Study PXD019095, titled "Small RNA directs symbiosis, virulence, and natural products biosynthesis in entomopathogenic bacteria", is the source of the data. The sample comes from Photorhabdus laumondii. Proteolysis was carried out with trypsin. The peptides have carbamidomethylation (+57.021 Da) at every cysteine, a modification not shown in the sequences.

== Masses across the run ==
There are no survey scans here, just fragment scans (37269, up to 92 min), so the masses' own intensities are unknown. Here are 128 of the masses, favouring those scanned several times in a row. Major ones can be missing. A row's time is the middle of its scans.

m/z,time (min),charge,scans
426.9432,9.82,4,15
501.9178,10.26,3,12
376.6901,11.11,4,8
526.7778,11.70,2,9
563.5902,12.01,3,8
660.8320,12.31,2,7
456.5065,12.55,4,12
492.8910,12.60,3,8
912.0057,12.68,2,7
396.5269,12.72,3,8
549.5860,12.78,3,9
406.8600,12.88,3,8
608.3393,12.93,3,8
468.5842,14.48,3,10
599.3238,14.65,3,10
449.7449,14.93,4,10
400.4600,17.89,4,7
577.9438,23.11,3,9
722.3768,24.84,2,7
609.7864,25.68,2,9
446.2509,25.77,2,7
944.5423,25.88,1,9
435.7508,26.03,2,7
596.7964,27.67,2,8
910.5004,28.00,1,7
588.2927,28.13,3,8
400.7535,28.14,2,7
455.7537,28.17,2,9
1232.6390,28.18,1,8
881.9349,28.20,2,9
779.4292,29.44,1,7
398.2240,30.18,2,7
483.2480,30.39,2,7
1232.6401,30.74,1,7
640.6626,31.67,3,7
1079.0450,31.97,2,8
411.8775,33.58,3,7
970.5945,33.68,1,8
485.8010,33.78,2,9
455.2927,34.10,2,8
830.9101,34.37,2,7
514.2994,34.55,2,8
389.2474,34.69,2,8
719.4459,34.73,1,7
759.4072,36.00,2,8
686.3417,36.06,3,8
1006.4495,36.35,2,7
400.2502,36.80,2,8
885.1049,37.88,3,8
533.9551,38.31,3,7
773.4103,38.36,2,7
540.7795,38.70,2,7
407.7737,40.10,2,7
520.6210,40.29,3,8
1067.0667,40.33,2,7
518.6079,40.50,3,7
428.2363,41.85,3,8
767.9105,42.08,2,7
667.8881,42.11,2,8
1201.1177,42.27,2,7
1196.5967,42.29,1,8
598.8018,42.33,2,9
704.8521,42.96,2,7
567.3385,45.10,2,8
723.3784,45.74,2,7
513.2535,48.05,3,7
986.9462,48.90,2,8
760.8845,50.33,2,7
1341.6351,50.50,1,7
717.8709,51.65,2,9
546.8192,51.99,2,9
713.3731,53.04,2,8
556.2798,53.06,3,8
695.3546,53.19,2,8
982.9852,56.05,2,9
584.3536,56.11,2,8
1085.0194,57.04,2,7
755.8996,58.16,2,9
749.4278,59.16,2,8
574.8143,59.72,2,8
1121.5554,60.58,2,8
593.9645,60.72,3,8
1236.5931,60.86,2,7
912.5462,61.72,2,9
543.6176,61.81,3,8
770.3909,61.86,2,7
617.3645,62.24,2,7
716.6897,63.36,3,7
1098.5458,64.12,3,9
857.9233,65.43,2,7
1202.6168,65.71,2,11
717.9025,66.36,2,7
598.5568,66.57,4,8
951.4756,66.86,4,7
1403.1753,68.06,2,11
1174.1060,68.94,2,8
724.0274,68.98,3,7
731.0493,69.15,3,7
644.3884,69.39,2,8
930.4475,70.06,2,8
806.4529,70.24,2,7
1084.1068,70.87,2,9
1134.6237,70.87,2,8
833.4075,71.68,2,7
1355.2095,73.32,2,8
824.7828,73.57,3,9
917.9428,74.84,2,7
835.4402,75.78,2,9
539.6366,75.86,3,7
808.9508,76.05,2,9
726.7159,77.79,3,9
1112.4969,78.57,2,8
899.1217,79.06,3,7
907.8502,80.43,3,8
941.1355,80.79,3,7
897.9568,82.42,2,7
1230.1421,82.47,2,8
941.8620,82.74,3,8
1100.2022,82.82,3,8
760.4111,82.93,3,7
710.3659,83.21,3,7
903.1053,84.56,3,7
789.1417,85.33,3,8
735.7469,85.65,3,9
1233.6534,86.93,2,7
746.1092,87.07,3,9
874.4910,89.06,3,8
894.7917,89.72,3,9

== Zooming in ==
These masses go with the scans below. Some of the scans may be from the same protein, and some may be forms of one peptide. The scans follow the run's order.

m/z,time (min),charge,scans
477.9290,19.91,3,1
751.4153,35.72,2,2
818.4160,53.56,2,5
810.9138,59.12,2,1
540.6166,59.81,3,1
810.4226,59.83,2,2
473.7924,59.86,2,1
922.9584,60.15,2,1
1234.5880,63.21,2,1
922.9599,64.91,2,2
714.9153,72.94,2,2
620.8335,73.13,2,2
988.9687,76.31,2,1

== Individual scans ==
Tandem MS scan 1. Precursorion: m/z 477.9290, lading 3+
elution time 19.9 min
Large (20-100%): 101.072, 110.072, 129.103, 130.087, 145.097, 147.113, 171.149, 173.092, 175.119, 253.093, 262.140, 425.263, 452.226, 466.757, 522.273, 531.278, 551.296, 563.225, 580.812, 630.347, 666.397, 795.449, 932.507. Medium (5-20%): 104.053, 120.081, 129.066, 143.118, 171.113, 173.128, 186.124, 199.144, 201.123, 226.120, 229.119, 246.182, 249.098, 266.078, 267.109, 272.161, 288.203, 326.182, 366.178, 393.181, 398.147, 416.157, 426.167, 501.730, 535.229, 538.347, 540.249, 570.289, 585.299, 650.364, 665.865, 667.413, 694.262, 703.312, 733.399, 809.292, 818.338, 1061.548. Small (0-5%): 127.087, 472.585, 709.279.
Sequence: TAVVEHEQIHLR (0.99)
Source protein: Transcriptional activator protein NhaR (nhaR, A0A6L9JJ84)
Peaks accounted for:
ion	m/z
y1	175.12
y2	288.20
y3	425.26
y4	538.35
y6	795.45
y7	932.51
y7^2	466.76
y8	1061.55
y8^2	531.28
y9^2	580.81
y10^2	630.35
y11^2	665.87
b2	173.09
b3	272.16
y8-H2O^2	522.27
a2	145.10
internal AV-CO	143.12
internal AV	171.11
internal VV-CO	171.15
internal VV	199.14
internal VE-CO	201.12
internal VE	229.12
internal EH-H2O	249.10
internal EH	267.11
internal VEH	366.18
imm Q	101.07
imm H	110.07
Looks chimeric with: HDYFMDK [z=2] - y1 147.11, b2 253.09, y2 262.14, y3 393.18, b3 416.16, y4 540.25, b4 563.23, b5 694.26, y5 703.31, b6 809.29, y6 818.34

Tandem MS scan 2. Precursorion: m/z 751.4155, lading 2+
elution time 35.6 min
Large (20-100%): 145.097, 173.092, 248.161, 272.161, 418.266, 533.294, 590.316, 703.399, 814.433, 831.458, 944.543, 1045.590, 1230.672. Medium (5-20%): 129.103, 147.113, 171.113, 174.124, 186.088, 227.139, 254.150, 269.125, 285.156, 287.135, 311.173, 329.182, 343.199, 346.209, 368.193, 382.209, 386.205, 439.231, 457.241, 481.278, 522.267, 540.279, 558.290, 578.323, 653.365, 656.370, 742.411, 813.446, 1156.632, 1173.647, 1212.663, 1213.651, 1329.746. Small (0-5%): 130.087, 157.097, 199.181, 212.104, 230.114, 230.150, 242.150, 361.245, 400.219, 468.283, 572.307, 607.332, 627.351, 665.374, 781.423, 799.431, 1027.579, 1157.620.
Sequence: TAVGQTIQIGN(deam)GITK (0.99)
Source protein: Cell division protein FtsZ (ftsZ, A0A6L9JQG4)
Peaks accounted for:
ion	m/z
y1	147.11
y2	248.16
y3	361.25
y4	418.27
y5	533.29
y6	590.32
y7	703.40
y8	831.46
y9	944.54
y10	1045.59
y11	1173.65
y12	1230.67
y13	1329.75
y13^2	665.37
b2	173.09
b3	272.16
b4	329.18
b5	457.24
b6	558.29
b8	799.43
y1-H2O	129.10
y1-NH3	130.09
y2-H2O	230.15
y6-H2O	572.31
y7-H2O^2	343.20
y8-H2O	813.45
y8-NH3	814.43
y10-H2O	1027.58
y11-NH3	1156.63
y11-H2O^2	578.32
y12-H2O	1212.66
y12-NH3	1213.65
y12-NH3^2	607.33
y13-H2O^2	656.37
b3-H2O	254.15
b4-H2O	311.17
b5-H2O	439.23
b6-H2O	540.28
b7-H2O	653.37
b8-H2O	781.42
a2	145.10
precursor-H2O^2	742.41
internal VG	157.10
internal AV	171.11
internal GQ	186.09
internal QT-H2O	212.10
internal QT	230.11
internal IQ	242.15
internal GQT-H2O	269.13
internal VGQ	285.16
internal GQT	287.14
internal VGQT	386.21
internal GQTI	400.22
y11-NH3 isotope	1157.62

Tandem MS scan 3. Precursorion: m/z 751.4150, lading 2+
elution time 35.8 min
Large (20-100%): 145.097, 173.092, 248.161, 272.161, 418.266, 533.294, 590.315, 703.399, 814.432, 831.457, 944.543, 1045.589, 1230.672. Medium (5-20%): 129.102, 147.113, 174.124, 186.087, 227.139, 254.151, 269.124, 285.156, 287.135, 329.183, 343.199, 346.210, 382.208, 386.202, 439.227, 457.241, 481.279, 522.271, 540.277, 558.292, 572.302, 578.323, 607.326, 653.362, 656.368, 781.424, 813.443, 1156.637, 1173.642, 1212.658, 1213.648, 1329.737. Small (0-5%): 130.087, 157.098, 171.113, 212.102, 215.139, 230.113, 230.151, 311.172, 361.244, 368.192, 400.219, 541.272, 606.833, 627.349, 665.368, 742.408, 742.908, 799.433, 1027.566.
Same precursor as scan 2 and at about the same time. The peaks in common include that scan's y7, y8, y9, y10, y11, y12, y13 and y13^2.
Sequence: TAVGQTIQIGN(deam)GITK (0.99)
Source protein: Cell division protein FtsZ (ftsZ, A0A6L9JQG4)
Peaks accounted for:
ion	m/z
y1	147.11
y2	248.16
y3	361.24
y4	418.27
y5	533.29
y6	590.32
y7	703.40
y8	831.46
y9	944.54
y10	1045.59
y11	1173.64
y12	1230.67
y13	1329.74
y13^2	665.37
b2	173.09
b3	272.16
b4	329.18
b5	457.24
b6	558.29
b8	799.43
y1-H2O	129.10
y1-NH3	130.09
y2-H2O	230.15
y6-H2O	572.30
y7-H2O^2	343.20
y8-H2O	813.44
y8-NH3	814.43
y11-H2O^2	578.32
y12-H2O	1212.66
y12-NH3	1213.65
y12-H2O^2	606.83
y12-NH3^2	607.33
y13-H2O^2	656.37
b3-H2O	254.15
b4-H2O	311.17
b5-H2O	439.23
b6-H2O	540.28
b7-H2O	653.36
b8-H2O	781.42
a2	145.10
precursor-H2O^2	742.41
precursor-NH3^2	742.91
internal VG	157.10
internal AV	171.11
internal GQ	186.09
internal QT-H2O	212.10
internal TI	215.14
internal QT	230.11
internal GQT-H2O	269.12
internal VGQ	285.16
internal GQT	287.14
internal VGQT	386.20
internal GQTI	400.22
b6-H2O isotope	541.27

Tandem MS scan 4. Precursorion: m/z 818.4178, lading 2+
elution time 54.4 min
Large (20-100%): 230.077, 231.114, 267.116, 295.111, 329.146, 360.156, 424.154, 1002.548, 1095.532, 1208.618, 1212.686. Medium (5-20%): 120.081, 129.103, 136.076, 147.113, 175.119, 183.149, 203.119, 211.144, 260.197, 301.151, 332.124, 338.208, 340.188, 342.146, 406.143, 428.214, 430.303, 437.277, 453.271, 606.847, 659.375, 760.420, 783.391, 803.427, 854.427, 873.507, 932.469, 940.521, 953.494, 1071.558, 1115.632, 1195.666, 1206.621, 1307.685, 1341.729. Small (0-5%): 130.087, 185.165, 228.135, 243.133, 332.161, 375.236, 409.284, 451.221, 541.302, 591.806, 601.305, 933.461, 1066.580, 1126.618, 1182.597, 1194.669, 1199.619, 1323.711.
Sequence: M(ox)FEPIELTNDAVIK (0.99)
Source protein: Cell division protein FtsZ (ftsZ, A0A6L9JQG4)
Peaks accounted for:
ion	m/z
y1	147.11
y2	260.20
y4	430.30
y6	659.38
y7	760.42
y8	873.51
y9	1002.55
y10	1115.63
y11	1212.69
y11^2	606.85
y12	1341.73
b2	295.11
b3	424.15
y1-H2O	129.10
y1-NH3	130.09
y11-H2O	1194.67
y11-NH3	1195.67
y12-H2O	1323.71
b2-CH4SO	231.11
b3-CH4SO	360.16
b3-H2O	406.14
a2	267.12
internal PI-CO	183.15
internal PI	211.14
internal ND	230.08
internal IE	243.13
internal EPI	340.19
internal PIEL	453.27
imm F	120.08

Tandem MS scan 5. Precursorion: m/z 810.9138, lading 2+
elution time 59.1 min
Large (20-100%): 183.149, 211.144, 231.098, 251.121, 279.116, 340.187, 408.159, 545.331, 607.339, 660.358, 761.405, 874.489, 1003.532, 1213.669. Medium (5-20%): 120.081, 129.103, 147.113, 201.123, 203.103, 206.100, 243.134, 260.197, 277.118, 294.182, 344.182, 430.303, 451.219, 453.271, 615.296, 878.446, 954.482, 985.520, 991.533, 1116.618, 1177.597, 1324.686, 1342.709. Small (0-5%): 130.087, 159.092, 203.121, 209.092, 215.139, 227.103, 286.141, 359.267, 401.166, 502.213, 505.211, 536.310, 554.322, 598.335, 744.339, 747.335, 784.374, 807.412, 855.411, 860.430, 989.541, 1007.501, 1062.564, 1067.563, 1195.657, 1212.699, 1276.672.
Relative to scan 4, the neutral mass is about 15.01 Da lighter. Shared peaks include scan 4's y1, y2 and y4.
Sequence: MFEPIELTN(deam)DAVIK (0.99)
Source protein: Cell division protein FtsZ (ftsZ, A0A6L9JQG4)
Peaks accounted for:
ion	m/z
y1	147.11
y2	260.20
y3	359.27
y4	430.30
y5	545.33
y6	660.36
y7	761.41
y8	874.49
y9	1003.53
y10	1116.62
y11	1213.67
y11^2	607.34
y12	1342.71
b2	279.12
b3	408.16
b4	505.21
b6	747.34
b7	860.43
y1-H2O	129.10
y1-NH3	130.09
y9-H2O	985.52
y11-H2O	1195.66
y11-H2O^2	598.34
a2	251.12
internal PI-CO	183.15
internal EP-H2O	209.09
internal PI	211.14
internal LT	215.14
internal EP	227.10
internal IE	243.13
internal FE	277.12
internal DAV	286.14
internal EPI	340.19
internal ELT	344.18
internal N(deam)DAV	401.17
internal PIEL	453.27
internal PIELT	554.32
imm F	120.08

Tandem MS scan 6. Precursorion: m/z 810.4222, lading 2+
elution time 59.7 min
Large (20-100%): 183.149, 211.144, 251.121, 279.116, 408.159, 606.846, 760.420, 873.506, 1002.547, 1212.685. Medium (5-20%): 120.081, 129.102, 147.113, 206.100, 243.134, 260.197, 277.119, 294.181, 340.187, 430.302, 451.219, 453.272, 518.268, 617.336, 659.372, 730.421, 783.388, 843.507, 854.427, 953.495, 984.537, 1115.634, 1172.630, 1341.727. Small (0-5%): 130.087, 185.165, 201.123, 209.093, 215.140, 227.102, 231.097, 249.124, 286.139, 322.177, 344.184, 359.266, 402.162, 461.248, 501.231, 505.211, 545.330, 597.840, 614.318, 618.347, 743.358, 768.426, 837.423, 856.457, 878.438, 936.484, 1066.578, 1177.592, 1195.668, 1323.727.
Relative to scan 5, the neutral mass is about 0.98 Da lighter. Shared peaks include scan 5's b2, b3, b4, y1, y2, y3, y4 and y5. Shifted by that mass: scan 5's y6 to 659.37, y7 to 760.42, y8 to 873.51, y9 to 1002.55, y10 to 1115.63.
Sequence: MFEPIELTNDAVIK (0.99)
Source protein: Cell division protein FtsZ (ftsZ, A0A6L9JQG4)
Peaks accounted for:
ion	m/z
y1	147.11
y2	260.20
y3	359.27
y4	430.30
y5	545.33
y6	659.37
y7	760.42
y8	873.51
y9	1002.55
y10	1115.63
y11	1212.69
y11^2	606.85
y12	1341.73
b2	279.12
b3	408.16
b4	505.21
y1-H2O	129.10
y1-NH3	130.09
y9-H2O	984.54
y11-NH3	1195.67
y11-H2O^2	597.84
y12-H2O	1323.73
a2	251.12
internal PI-CO	183.15
internal EP-H2O	209.09
internal PI	211.14
internal LT	215.14
internal EP	227.10
internal IE	243.13
internal FE-CO	249.12
internal FE	277.12
internal DAV	286.14
internal EPI-H2O	322.18
internal EPI	340.19
internal ELT	344.18
internal TNDA	402.16
internal PIEL	453.27
imm F	120.08

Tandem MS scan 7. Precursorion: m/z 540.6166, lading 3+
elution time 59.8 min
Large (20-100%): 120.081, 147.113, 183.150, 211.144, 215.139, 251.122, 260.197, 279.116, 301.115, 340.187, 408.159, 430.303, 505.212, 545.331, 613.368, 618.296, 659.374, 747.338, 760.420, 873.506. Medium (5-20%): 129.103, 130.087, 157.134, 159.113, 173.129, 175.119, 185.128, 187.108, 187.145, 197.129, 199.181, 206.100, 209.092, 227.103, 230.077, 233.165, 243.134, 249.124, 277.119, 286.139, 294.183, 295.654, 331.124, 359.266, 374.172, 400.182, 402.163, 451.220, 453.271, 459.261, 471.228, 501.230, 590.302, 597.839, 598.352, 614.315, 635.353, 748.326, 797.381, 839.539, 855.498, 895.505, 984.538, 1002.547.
Same neutral mass as scan 6, in a different charge state and at about the same time. Shared peaks include scan 6's y2, y3, y4, y5, y6, y7, y8 and y9.
Sequence: MFEPIELTNDAVIK (0.99)
Source protein: Cell division protein FtsZ (ftsZ, A0A6L9JQG4)
Peaks accounted for:
ion	m/z
y1	147.11
y2	260.20
y3	359.27
y4	430.30
y5	545.33
y6	659.37
y7	760.42
y8	873.51
y9	1002.55
b2	279.12
b3	408.16
b4	505.21
b5	618.30
b6	747.34
y1-H2O	129.10
y1-NH3	130.09
y8-H2O	855.50
y9-H2O	984.54
y11-H2O^2	597.84
a2	251.12
a5	590.30
internal PI-CO	183.15
internal LT-CO	187.15
internal LT-H2O	197.13
internal EP-H2O	209.09
internal PI	211.14
internal LT	215.14
internal EP	227.10
internal ND	230.08
internal IE	243.13
internal FE-CO	249.12
internal FE	277.12
internal DAV	286.14
internal NDA	301.12
internal TND	331.12
internal EPI	340.19
internal FEP	374.17
internal NDAV	400.18
internal TNDA	402.16
internal PIEL	453.27
imm F	120.08

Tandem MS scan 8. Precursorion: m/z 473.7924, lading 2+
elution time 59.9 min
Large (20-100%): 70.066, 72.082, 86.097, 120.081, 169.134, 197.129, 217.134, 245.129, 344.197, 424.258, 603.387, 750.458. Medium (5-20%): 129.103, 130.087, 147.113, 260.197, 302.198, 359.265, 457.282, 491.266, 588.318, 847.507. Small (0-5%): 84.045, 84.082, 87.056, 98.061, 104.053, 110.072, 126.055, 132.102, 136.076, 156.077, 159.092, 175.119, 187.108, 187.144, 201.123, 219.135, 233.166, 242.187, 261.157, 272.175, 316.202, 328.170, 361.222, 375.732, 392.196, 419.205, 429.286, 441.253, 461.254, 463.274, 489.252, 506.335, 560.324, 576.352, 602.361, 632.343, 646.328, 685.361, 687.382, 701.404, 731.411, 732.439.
Sequence: VPFPFVIK (0.90)
Peaks accounted for:
ion	m/z
y1	147.11
y2	260.20
y3	359.27
y4	506.34
y5	603.39
y5^2	302.20
y6	750.46
y6^2	375.73
y7	847.51
y7^2	424.26
b2	197.13
b3	344.20
b4	441.25
b5	588.32
b6	687.38
y1-H2O	129.10
y1-NH3	130.09
y2-H2O	242.19
a2	169.13
a3	316.20
a5	560.32
internal PF-CO	217.13
internal PF	245.13
internal FPF	392.20
internal PFVI	457.28
internal PFPF	489.25
internal FPFV	491.27
internal PFPFVI	701.40
imm P	70.07
imm V	72.08
imm K-NH3	84.08
imm L/I	86.10
imm F	120.08

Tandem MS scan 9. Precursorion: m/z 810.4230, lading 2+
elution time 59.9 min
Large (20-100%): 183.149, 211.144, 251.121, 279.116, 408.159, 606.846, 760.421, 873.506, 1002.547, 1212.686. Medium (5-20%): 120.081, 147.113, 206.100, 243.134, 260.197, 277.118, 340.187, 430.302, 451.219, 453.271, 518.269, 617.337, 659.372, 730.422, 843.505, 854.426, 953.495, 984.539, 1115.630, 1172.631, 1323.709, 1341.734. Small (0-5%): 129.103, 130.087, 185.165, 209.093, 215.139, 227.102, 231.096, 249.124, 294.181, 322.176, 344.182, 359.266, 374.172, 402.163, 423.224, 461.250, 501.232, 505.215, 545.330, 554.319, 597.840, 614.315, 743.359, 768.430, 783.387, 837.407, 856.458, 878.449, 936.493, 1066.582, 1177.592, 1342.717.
Same precursor as scan 6 and at about the same time. The peaks in common include that scan's y6, y7, y8, y9, y10, y11, y11^2 and y12.
Sequence: MFEPIELTNDAVIK (0.99)
Source protein: Cell division protein FtsZ (ftsZ, A0A6L9JQG4)
Peaks accounted for:
ion	m/z
y1	147.11
y2	260.20
y3	359.27
y4	430.30
y5	545.33
y6	659.37
y7	760.42
y8	873.51
y9	1002.55
y10	1115.63
y11	1212.69
y11^2	606.85
y12	1341.73
b2	279.12
b3	408.16
b4	505.22
y1-H2O	129.10
y1-NH3	130.09
y9-H2O	984.54
y11-H2O^2	597.84
y12-H2O	1323.71
a2	251.12
internal PI-CO	183.15
internal EP-H2O	209.09
internal PI	211.14
internal LT	215.14
internal EP	227.10
internal IE	243.13
internal FE-CO	249.12
internal FE	277.12
internal EPI-H2O	322.18
internal EPI	340.19
internal ELT	344.18
internal FEP	374.17
internal TNDA	402.16
internal PIEL	453.27
internal PIELT	554.32
imm F	120.08
y12 isotope	1342.72

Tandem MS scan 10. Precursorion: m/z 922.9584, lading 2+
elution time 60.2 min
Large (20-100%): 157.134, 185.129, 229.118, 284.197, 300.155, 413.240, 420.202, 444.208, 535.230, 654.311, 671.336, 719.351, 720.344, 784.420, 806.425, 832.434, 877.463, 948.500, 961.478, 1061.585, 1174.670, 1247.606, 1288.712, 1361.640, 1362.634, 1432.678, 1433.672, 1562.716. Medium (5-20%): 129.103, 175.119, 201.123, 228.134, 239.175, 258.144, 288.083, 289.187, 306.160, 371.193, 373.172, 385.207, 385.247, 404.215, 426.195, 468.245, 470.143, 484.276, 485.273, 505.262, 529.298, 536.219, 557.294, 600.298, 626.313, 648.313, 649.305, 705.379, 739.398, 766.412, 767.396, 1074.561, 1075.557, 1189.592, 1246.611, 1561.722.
Sequence: ALVEANGDIELAIDNMR with an M+1 precursor (0.90)
Source protein: Elongation factor Ts (tsf, Q7N8P6)
Peaks accounted for:
ion	m/z
y1	175.12
y2	306.16
y3	420.20
y4	535.23
y5	648.31
y6	719.35
y7	832.43
y8	961.48
y9	1074.56
y10	1189.59
y11	1246.61
b2	185.13
b3	284.20
b4	413.24
b5	484.28
a2	157.13
a4	385.25
y6 isotope	720.34
y9 isotope	1075.56
y11 isotope	1247.61
Looks chimeric with: LADSGLNIIAATSLTDAAK [z=2] - y3 289.19, b3 300.16, y4 404.22, b5 444.21, y5 505.26, b6 557.29, b7 671.34, y7 705.38, b8 784.42, y8 806.43, y9 877.46, y10 948.50, y11 1061.59, y12 1174.67, y13 1288.71

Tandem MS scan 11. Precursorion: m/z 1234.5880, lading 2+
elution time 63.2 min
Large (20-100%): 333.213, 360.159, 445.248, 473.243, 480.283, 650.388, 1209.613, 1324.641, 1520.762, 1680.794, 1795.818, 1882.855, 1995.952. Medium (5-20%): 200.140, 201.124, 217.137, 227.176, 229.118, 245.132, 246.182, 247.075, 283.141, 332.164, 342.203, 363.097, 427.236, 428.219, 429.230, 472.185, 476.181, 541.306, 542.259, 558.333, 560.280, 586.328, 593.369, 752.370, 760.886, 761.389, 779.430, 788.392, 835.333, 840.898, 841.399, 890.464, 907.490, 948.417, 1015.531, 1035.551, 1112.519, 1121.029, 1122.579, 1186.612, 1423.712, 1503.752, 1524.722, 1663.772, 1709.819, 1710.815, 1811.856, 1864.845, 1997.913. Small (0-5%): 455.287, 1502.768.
Sequence: LDMILSDCPVDSSQQEGLFSVK (0.99)
Source protein: Transcriptional activator protein NhaR (nhaR, A0A6L9JJ84)
Peaks accounted for:
ion	m/z
y2	246.18
y3	333.21
y4	480.28
y5	593.37
y6	650.39
y7	779.43
y8	907.49
y9	1035.55
y10	1122.58
y11	1209.61
y12	1324.64
y13	1423.71
y14	1520.76
y14^2	760.89
y15	1680.79
y15^2	840.90
y16	1795.82
y17	1882.86
y18	1995.95
b2	229.12
b3	360.16
b4	473.24
b5	586.33
b7	788.39
b8	948.42
y8-NH3	890.46
y14-NH3^2	752.37
y15-NH3	1663.77
y17-H2O	1864.85
a2	201.12
a3	332.16
a4	445.25
a5	558.33
internal MI-CO	217.14
internal IL	227.18
internal MI	245.13
internal DM	247.08
internal SDC	363.10
internal QEGL	428.22
internal ILSD	429.23
internal DCPV	472.19
internal LSDC	476.18
y14^2 isotope	761.39
y15^2 isotope	841.40

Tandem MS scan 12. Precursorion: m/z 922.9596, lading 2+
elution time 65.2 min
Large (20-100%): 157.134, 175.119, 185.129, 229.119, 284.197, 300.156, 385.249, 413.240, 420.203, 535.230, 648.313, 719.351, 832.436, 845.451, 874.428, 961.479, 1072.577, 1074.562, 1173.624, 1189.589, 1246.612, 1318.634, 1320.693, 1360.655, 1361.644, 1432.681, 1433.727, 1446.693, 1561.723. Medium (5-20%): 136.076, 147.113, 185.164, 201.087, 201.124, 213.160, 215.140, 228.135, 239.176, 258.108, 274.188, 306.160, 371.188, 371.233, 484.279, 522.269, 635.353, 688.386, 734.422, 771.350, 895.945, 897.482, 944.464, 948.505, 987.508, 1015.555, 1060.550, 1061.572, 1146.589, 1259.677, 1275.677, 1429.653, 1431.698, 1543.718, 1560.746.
Sequence: LDAVQEEYYVIFAER (0.99)
Source protein: Transcriptional activator protein NhaR (nhaR, A0A6L9JJ84)
Peaks accounted for:
ion	m/z
y1	175.12
y4	522.27
y5	635.35
y6	734.42
y7	897.48
y8	1060.55
y9	1189.59
y10	1318.63
y11	1446.69
b2	229.12
b3	300.16
y11-NH3	1429.65
a2	201.12
imm Y	136.08
Looks chimeric with: ALVEANGDIELAIDNMR [z=2] - b2 185.13, b3 284.20, y2 306.16, b4 413.24, y3 420.20, b5 484.28, y4 535.23, y5 648.31, y6 719.35, y7 832.44, y8 961.48, y9 1074.56, y11 1246.61, y12 1360.66, y13 1431.70, y14 1560.75

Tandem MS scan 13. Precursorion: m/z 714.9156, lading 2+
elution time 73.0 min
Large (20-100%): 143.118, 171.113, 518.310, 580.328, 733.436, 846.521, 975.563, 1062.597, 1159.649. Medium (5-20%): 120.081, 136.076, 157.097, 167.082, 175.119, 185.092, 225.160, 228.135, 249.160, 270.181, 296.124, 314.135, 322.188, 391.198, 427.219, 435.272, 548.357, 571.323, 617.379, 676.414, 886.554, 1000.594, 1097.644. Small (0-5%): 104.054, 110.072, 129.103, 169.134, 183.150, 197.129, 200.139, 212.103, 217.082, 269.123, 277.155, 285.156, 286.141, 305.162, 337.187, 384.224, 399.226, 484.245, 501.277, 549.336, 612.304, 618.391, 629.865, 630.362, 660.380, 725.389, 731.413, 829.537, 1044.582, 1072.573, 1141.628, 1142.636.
Sequence: GLVPSELGQLIFR (0.99)
Source protein: Transcriptional activator protein NhaR (nhaR, A0A6L9JJ84)
Peaks accounted for:
ion	m/z
y1	175.12
y2	322.19
y3	435.27
y4	548.36
y5	676.41
y6	733.44
y7	846.52
y8	975.56
y9	1062.60
y10	1159.65
y10^2	580.33
y11^2	629.87
b2	171.11
b3	270.18
y2-NH3	305.16
y9-H2O	1044.58
y10-H2O	1141.63
y10-H2O^2	571.32
a2	143.12
internal PS-CO	157.10
internal PS-H2O	167.08
internal VP-CO	169.13
internal PS	185.09
internal VP	197.13
internal SE	217.08
internal PSE-H2O	296.12
internal PSE	314.14
internal PSEL	427.22
internal PSELG	484.25
internal PSELGQ	612.30
imm F	120.08
y11^2 isotope	630.36
y10-H2O isotope	1142.64

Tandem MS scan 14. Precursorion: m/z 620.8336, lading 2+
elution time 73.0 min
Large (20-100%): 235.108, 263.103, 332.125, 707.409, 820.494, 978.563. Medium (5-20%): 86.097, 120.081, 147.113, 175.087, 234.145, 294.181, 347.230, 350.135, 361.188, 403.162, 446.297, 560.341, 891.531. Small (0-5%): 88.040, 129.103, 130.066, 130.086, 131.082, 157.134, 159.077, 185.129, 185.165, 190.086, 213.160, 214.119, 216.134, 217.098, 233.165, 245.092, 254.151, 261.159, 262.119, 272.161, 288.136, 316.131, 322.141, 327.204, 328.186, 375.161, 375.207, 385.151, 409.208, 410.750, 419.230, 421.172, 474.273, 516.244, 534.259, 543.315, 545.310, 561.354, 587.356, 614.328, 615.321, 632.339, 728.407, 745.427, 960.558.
Sequence: DFSALFNVLSK (0.99)
Source protein: Transcriptional activator protein NhaR (nhaR, A0A6L9JJ84)
Peaks accounted for:
ion	m/z
y1	147.11
y2	234.15
y3	347.23
y4	446.30
y5	560.34
y6	707.41
y7	820.49
y7^2	410.75
y8	891.53
y9	978.56
b2	263.10
b3	350.14
b4	421.17
b5	534.26
y1-H2O	129.10
y1-NH3	130.09
y2-H2O	216.13
y5-NH3	543.32
y5-NH3^2	272.16
y9-H2O	960.56
b2-H2O	245.09
b3-H2O	332.13
b4-H2O	403.16
b5-H2O	516.24
a1	88.04
a2	235.11
a3	322.14
internal SA-CO	131.08
internal AL-CO	157.13
internal SA	159.08
internal AL	185.13
internal VL-CO	185.17
internal VL	213.16
internal NV	214.12
internal LF-CO	233.17
internal LF	261.16
internal FN	262.12
internal NVL	327.20
internal FNV	361.19
internal LFN	375.21
internal FSAL	419.23
internal LFNV	474.27
imm L/I	86.10
imm F	120.08
y5 isotope	561.35

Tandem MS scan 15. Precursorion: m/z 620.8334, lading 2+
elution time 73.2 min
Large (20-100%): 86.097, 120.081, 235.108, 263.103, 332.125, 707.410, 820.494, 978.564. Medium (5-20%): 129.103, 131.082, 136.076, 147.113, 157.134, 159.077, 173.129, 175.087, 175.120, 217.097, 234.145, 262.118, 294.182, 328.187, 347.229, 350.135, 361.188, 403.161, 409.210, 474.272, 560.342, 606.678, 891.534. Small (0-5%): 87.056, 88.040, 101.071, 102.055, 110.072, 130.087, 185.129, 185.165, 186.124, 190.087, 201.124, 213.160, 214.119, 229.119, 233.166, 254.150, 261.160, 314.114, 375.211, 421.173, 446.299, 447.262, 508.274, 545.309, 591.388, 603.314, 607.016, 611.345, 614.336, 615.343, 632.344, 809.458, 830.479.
The same precursor as scan 14 and at about the same time. Shared peaks include scan 14's y2, y3, y4, y5, y6, y7, y8 and y9.
Sequence: DFSALFNVLSK (0.99)
Source protein: Transcriptional activator protein NhaR (nhaR, A0A6L9JJ84)
Peaks accounted for:
ion	m/z
y1	147.11
y2	234.15
y3	347.23
y4	446.30
y5	560.34
y6	707.41
y7	820.49
y8	891.53
y9	978.56
b2	263.10
b3	350.14
b4	421.17
y1-H2O	129.10
y1-NH3	130.09
b3-H2O	332.13
b4-H2O	403.16
a1	88.04
a2	235.11
internal SA-CO	131.08
internal AL-CO	157.13
internal SA	159.08
internal LS-CO	173.13
internal AL	185.13
internal VL-CO	185.17
internal NV-CO	186.12
internal LS	201.12
internal VL	213.16
internal NV	214.12
internal LF-CO	233.17
internal LF	261.16
internal FN	262.12
internal FNV	361.19
internal LFNV	474.27
imm L/I	86.10
imm N	87.06
imm F	120.08

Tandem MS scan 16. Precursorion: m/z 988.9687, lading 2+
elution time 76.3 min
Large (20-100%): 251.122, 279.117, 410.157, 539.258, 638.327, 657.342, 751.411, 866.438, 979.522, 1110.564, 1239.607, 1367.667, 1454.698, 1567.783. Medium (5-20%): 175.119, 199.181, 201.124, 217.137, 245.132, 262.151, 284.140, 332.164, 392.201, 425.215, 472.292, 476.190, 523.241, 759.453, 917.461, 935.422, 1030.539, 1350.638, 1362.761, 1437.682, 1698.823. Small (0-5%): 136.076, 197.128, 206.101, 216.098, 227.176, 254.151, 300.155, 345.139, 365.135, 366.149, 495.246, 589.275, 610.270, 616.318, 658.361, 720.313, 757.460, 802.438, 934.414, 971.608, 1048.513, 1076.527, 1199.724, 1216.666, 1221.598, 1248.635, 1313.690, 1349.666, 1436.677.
Sequence: MFMLSQEMLDIVNYSR (0.99)
Source protein: Transcriptional activator protein NhaR (nhaR, A0A6L9JJ84)
Peaks accounted for:
ion	m/z
y1	175.12
y2	262.15
y3	425.22
y4	539.26
y5	638.33
y6	751.41
y7	866.44
y8	979.52
y9	1110.56
y10	1239.61
y11	1367.67
y12	1454.70
y13	1567.78
y14	1698.82
b2	279.12
b3	410.16
b4	523.24
b5	610.27
y10-H2O	1221.60
y11-H2O	1349.67
y11-NH3	1350.64
y12-H2O	1436.68
y12-NH3	1437.68
a2	251.12
a4	495.25
internal LS	201.12
internal SQ	216.10
internal ML-CO	217.14
internal ML	245.13
internal MLS	332.16
internal SQE	345.14
internal FML	392.20
imm Y	136.08

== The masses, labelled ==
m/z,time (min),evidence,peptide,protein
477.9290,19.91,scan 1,TAVVEHEQIHLR,nhaR
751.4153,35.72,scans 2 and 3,TAVGQTIQIGN(deam)GITK,ftsZ
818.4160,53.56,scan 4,M(ox)FEPIELTNDAVIK,ftsZ
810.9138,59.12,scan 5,MFEPIELTN(deam)DAVIK,ftsZ
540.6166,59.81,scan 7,MFEPIELTNDAVIK,ftsZ
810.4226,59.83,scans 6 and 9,MFEPIELTNDAVIK,ftsZ
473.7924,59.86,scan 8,VPFPFVIK,-
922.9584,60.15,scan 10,ALVEANGDIELAIDNMR with an M+1 precursor,tsf
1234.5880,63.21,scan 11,LDMILSDCPVDSSQQEGLFSVK,nhaR
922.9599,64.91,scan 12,LDAVQEEYYVIFAER,nhaR
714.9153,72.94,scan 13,GLVPSELGQLIFR,nhaR
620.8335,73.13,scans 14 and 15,DFSALFNVLSK,nhaR
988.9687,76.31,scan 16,MFMLSQEMLDIVNYSR,nhaR

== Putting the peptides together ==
- Scans 1, 11, 12, 13, 14, 15 and 16: 6 peptides of Transcriptional activator protein NhaR (nhaR, A0A6L9JJ84). These scans cover residues 59-71, 76-91, 116-127, 145-166, 263-277 and 291-301 of its 304 residues.
- Scans 2, 3, 4, 5, 6, 7 and 9: 2 peptides of Cell division protein FtsZ (ftsZ, A0A6L9JQG4). These scans cover residues 1-14 and 52-66 of its 386 residues.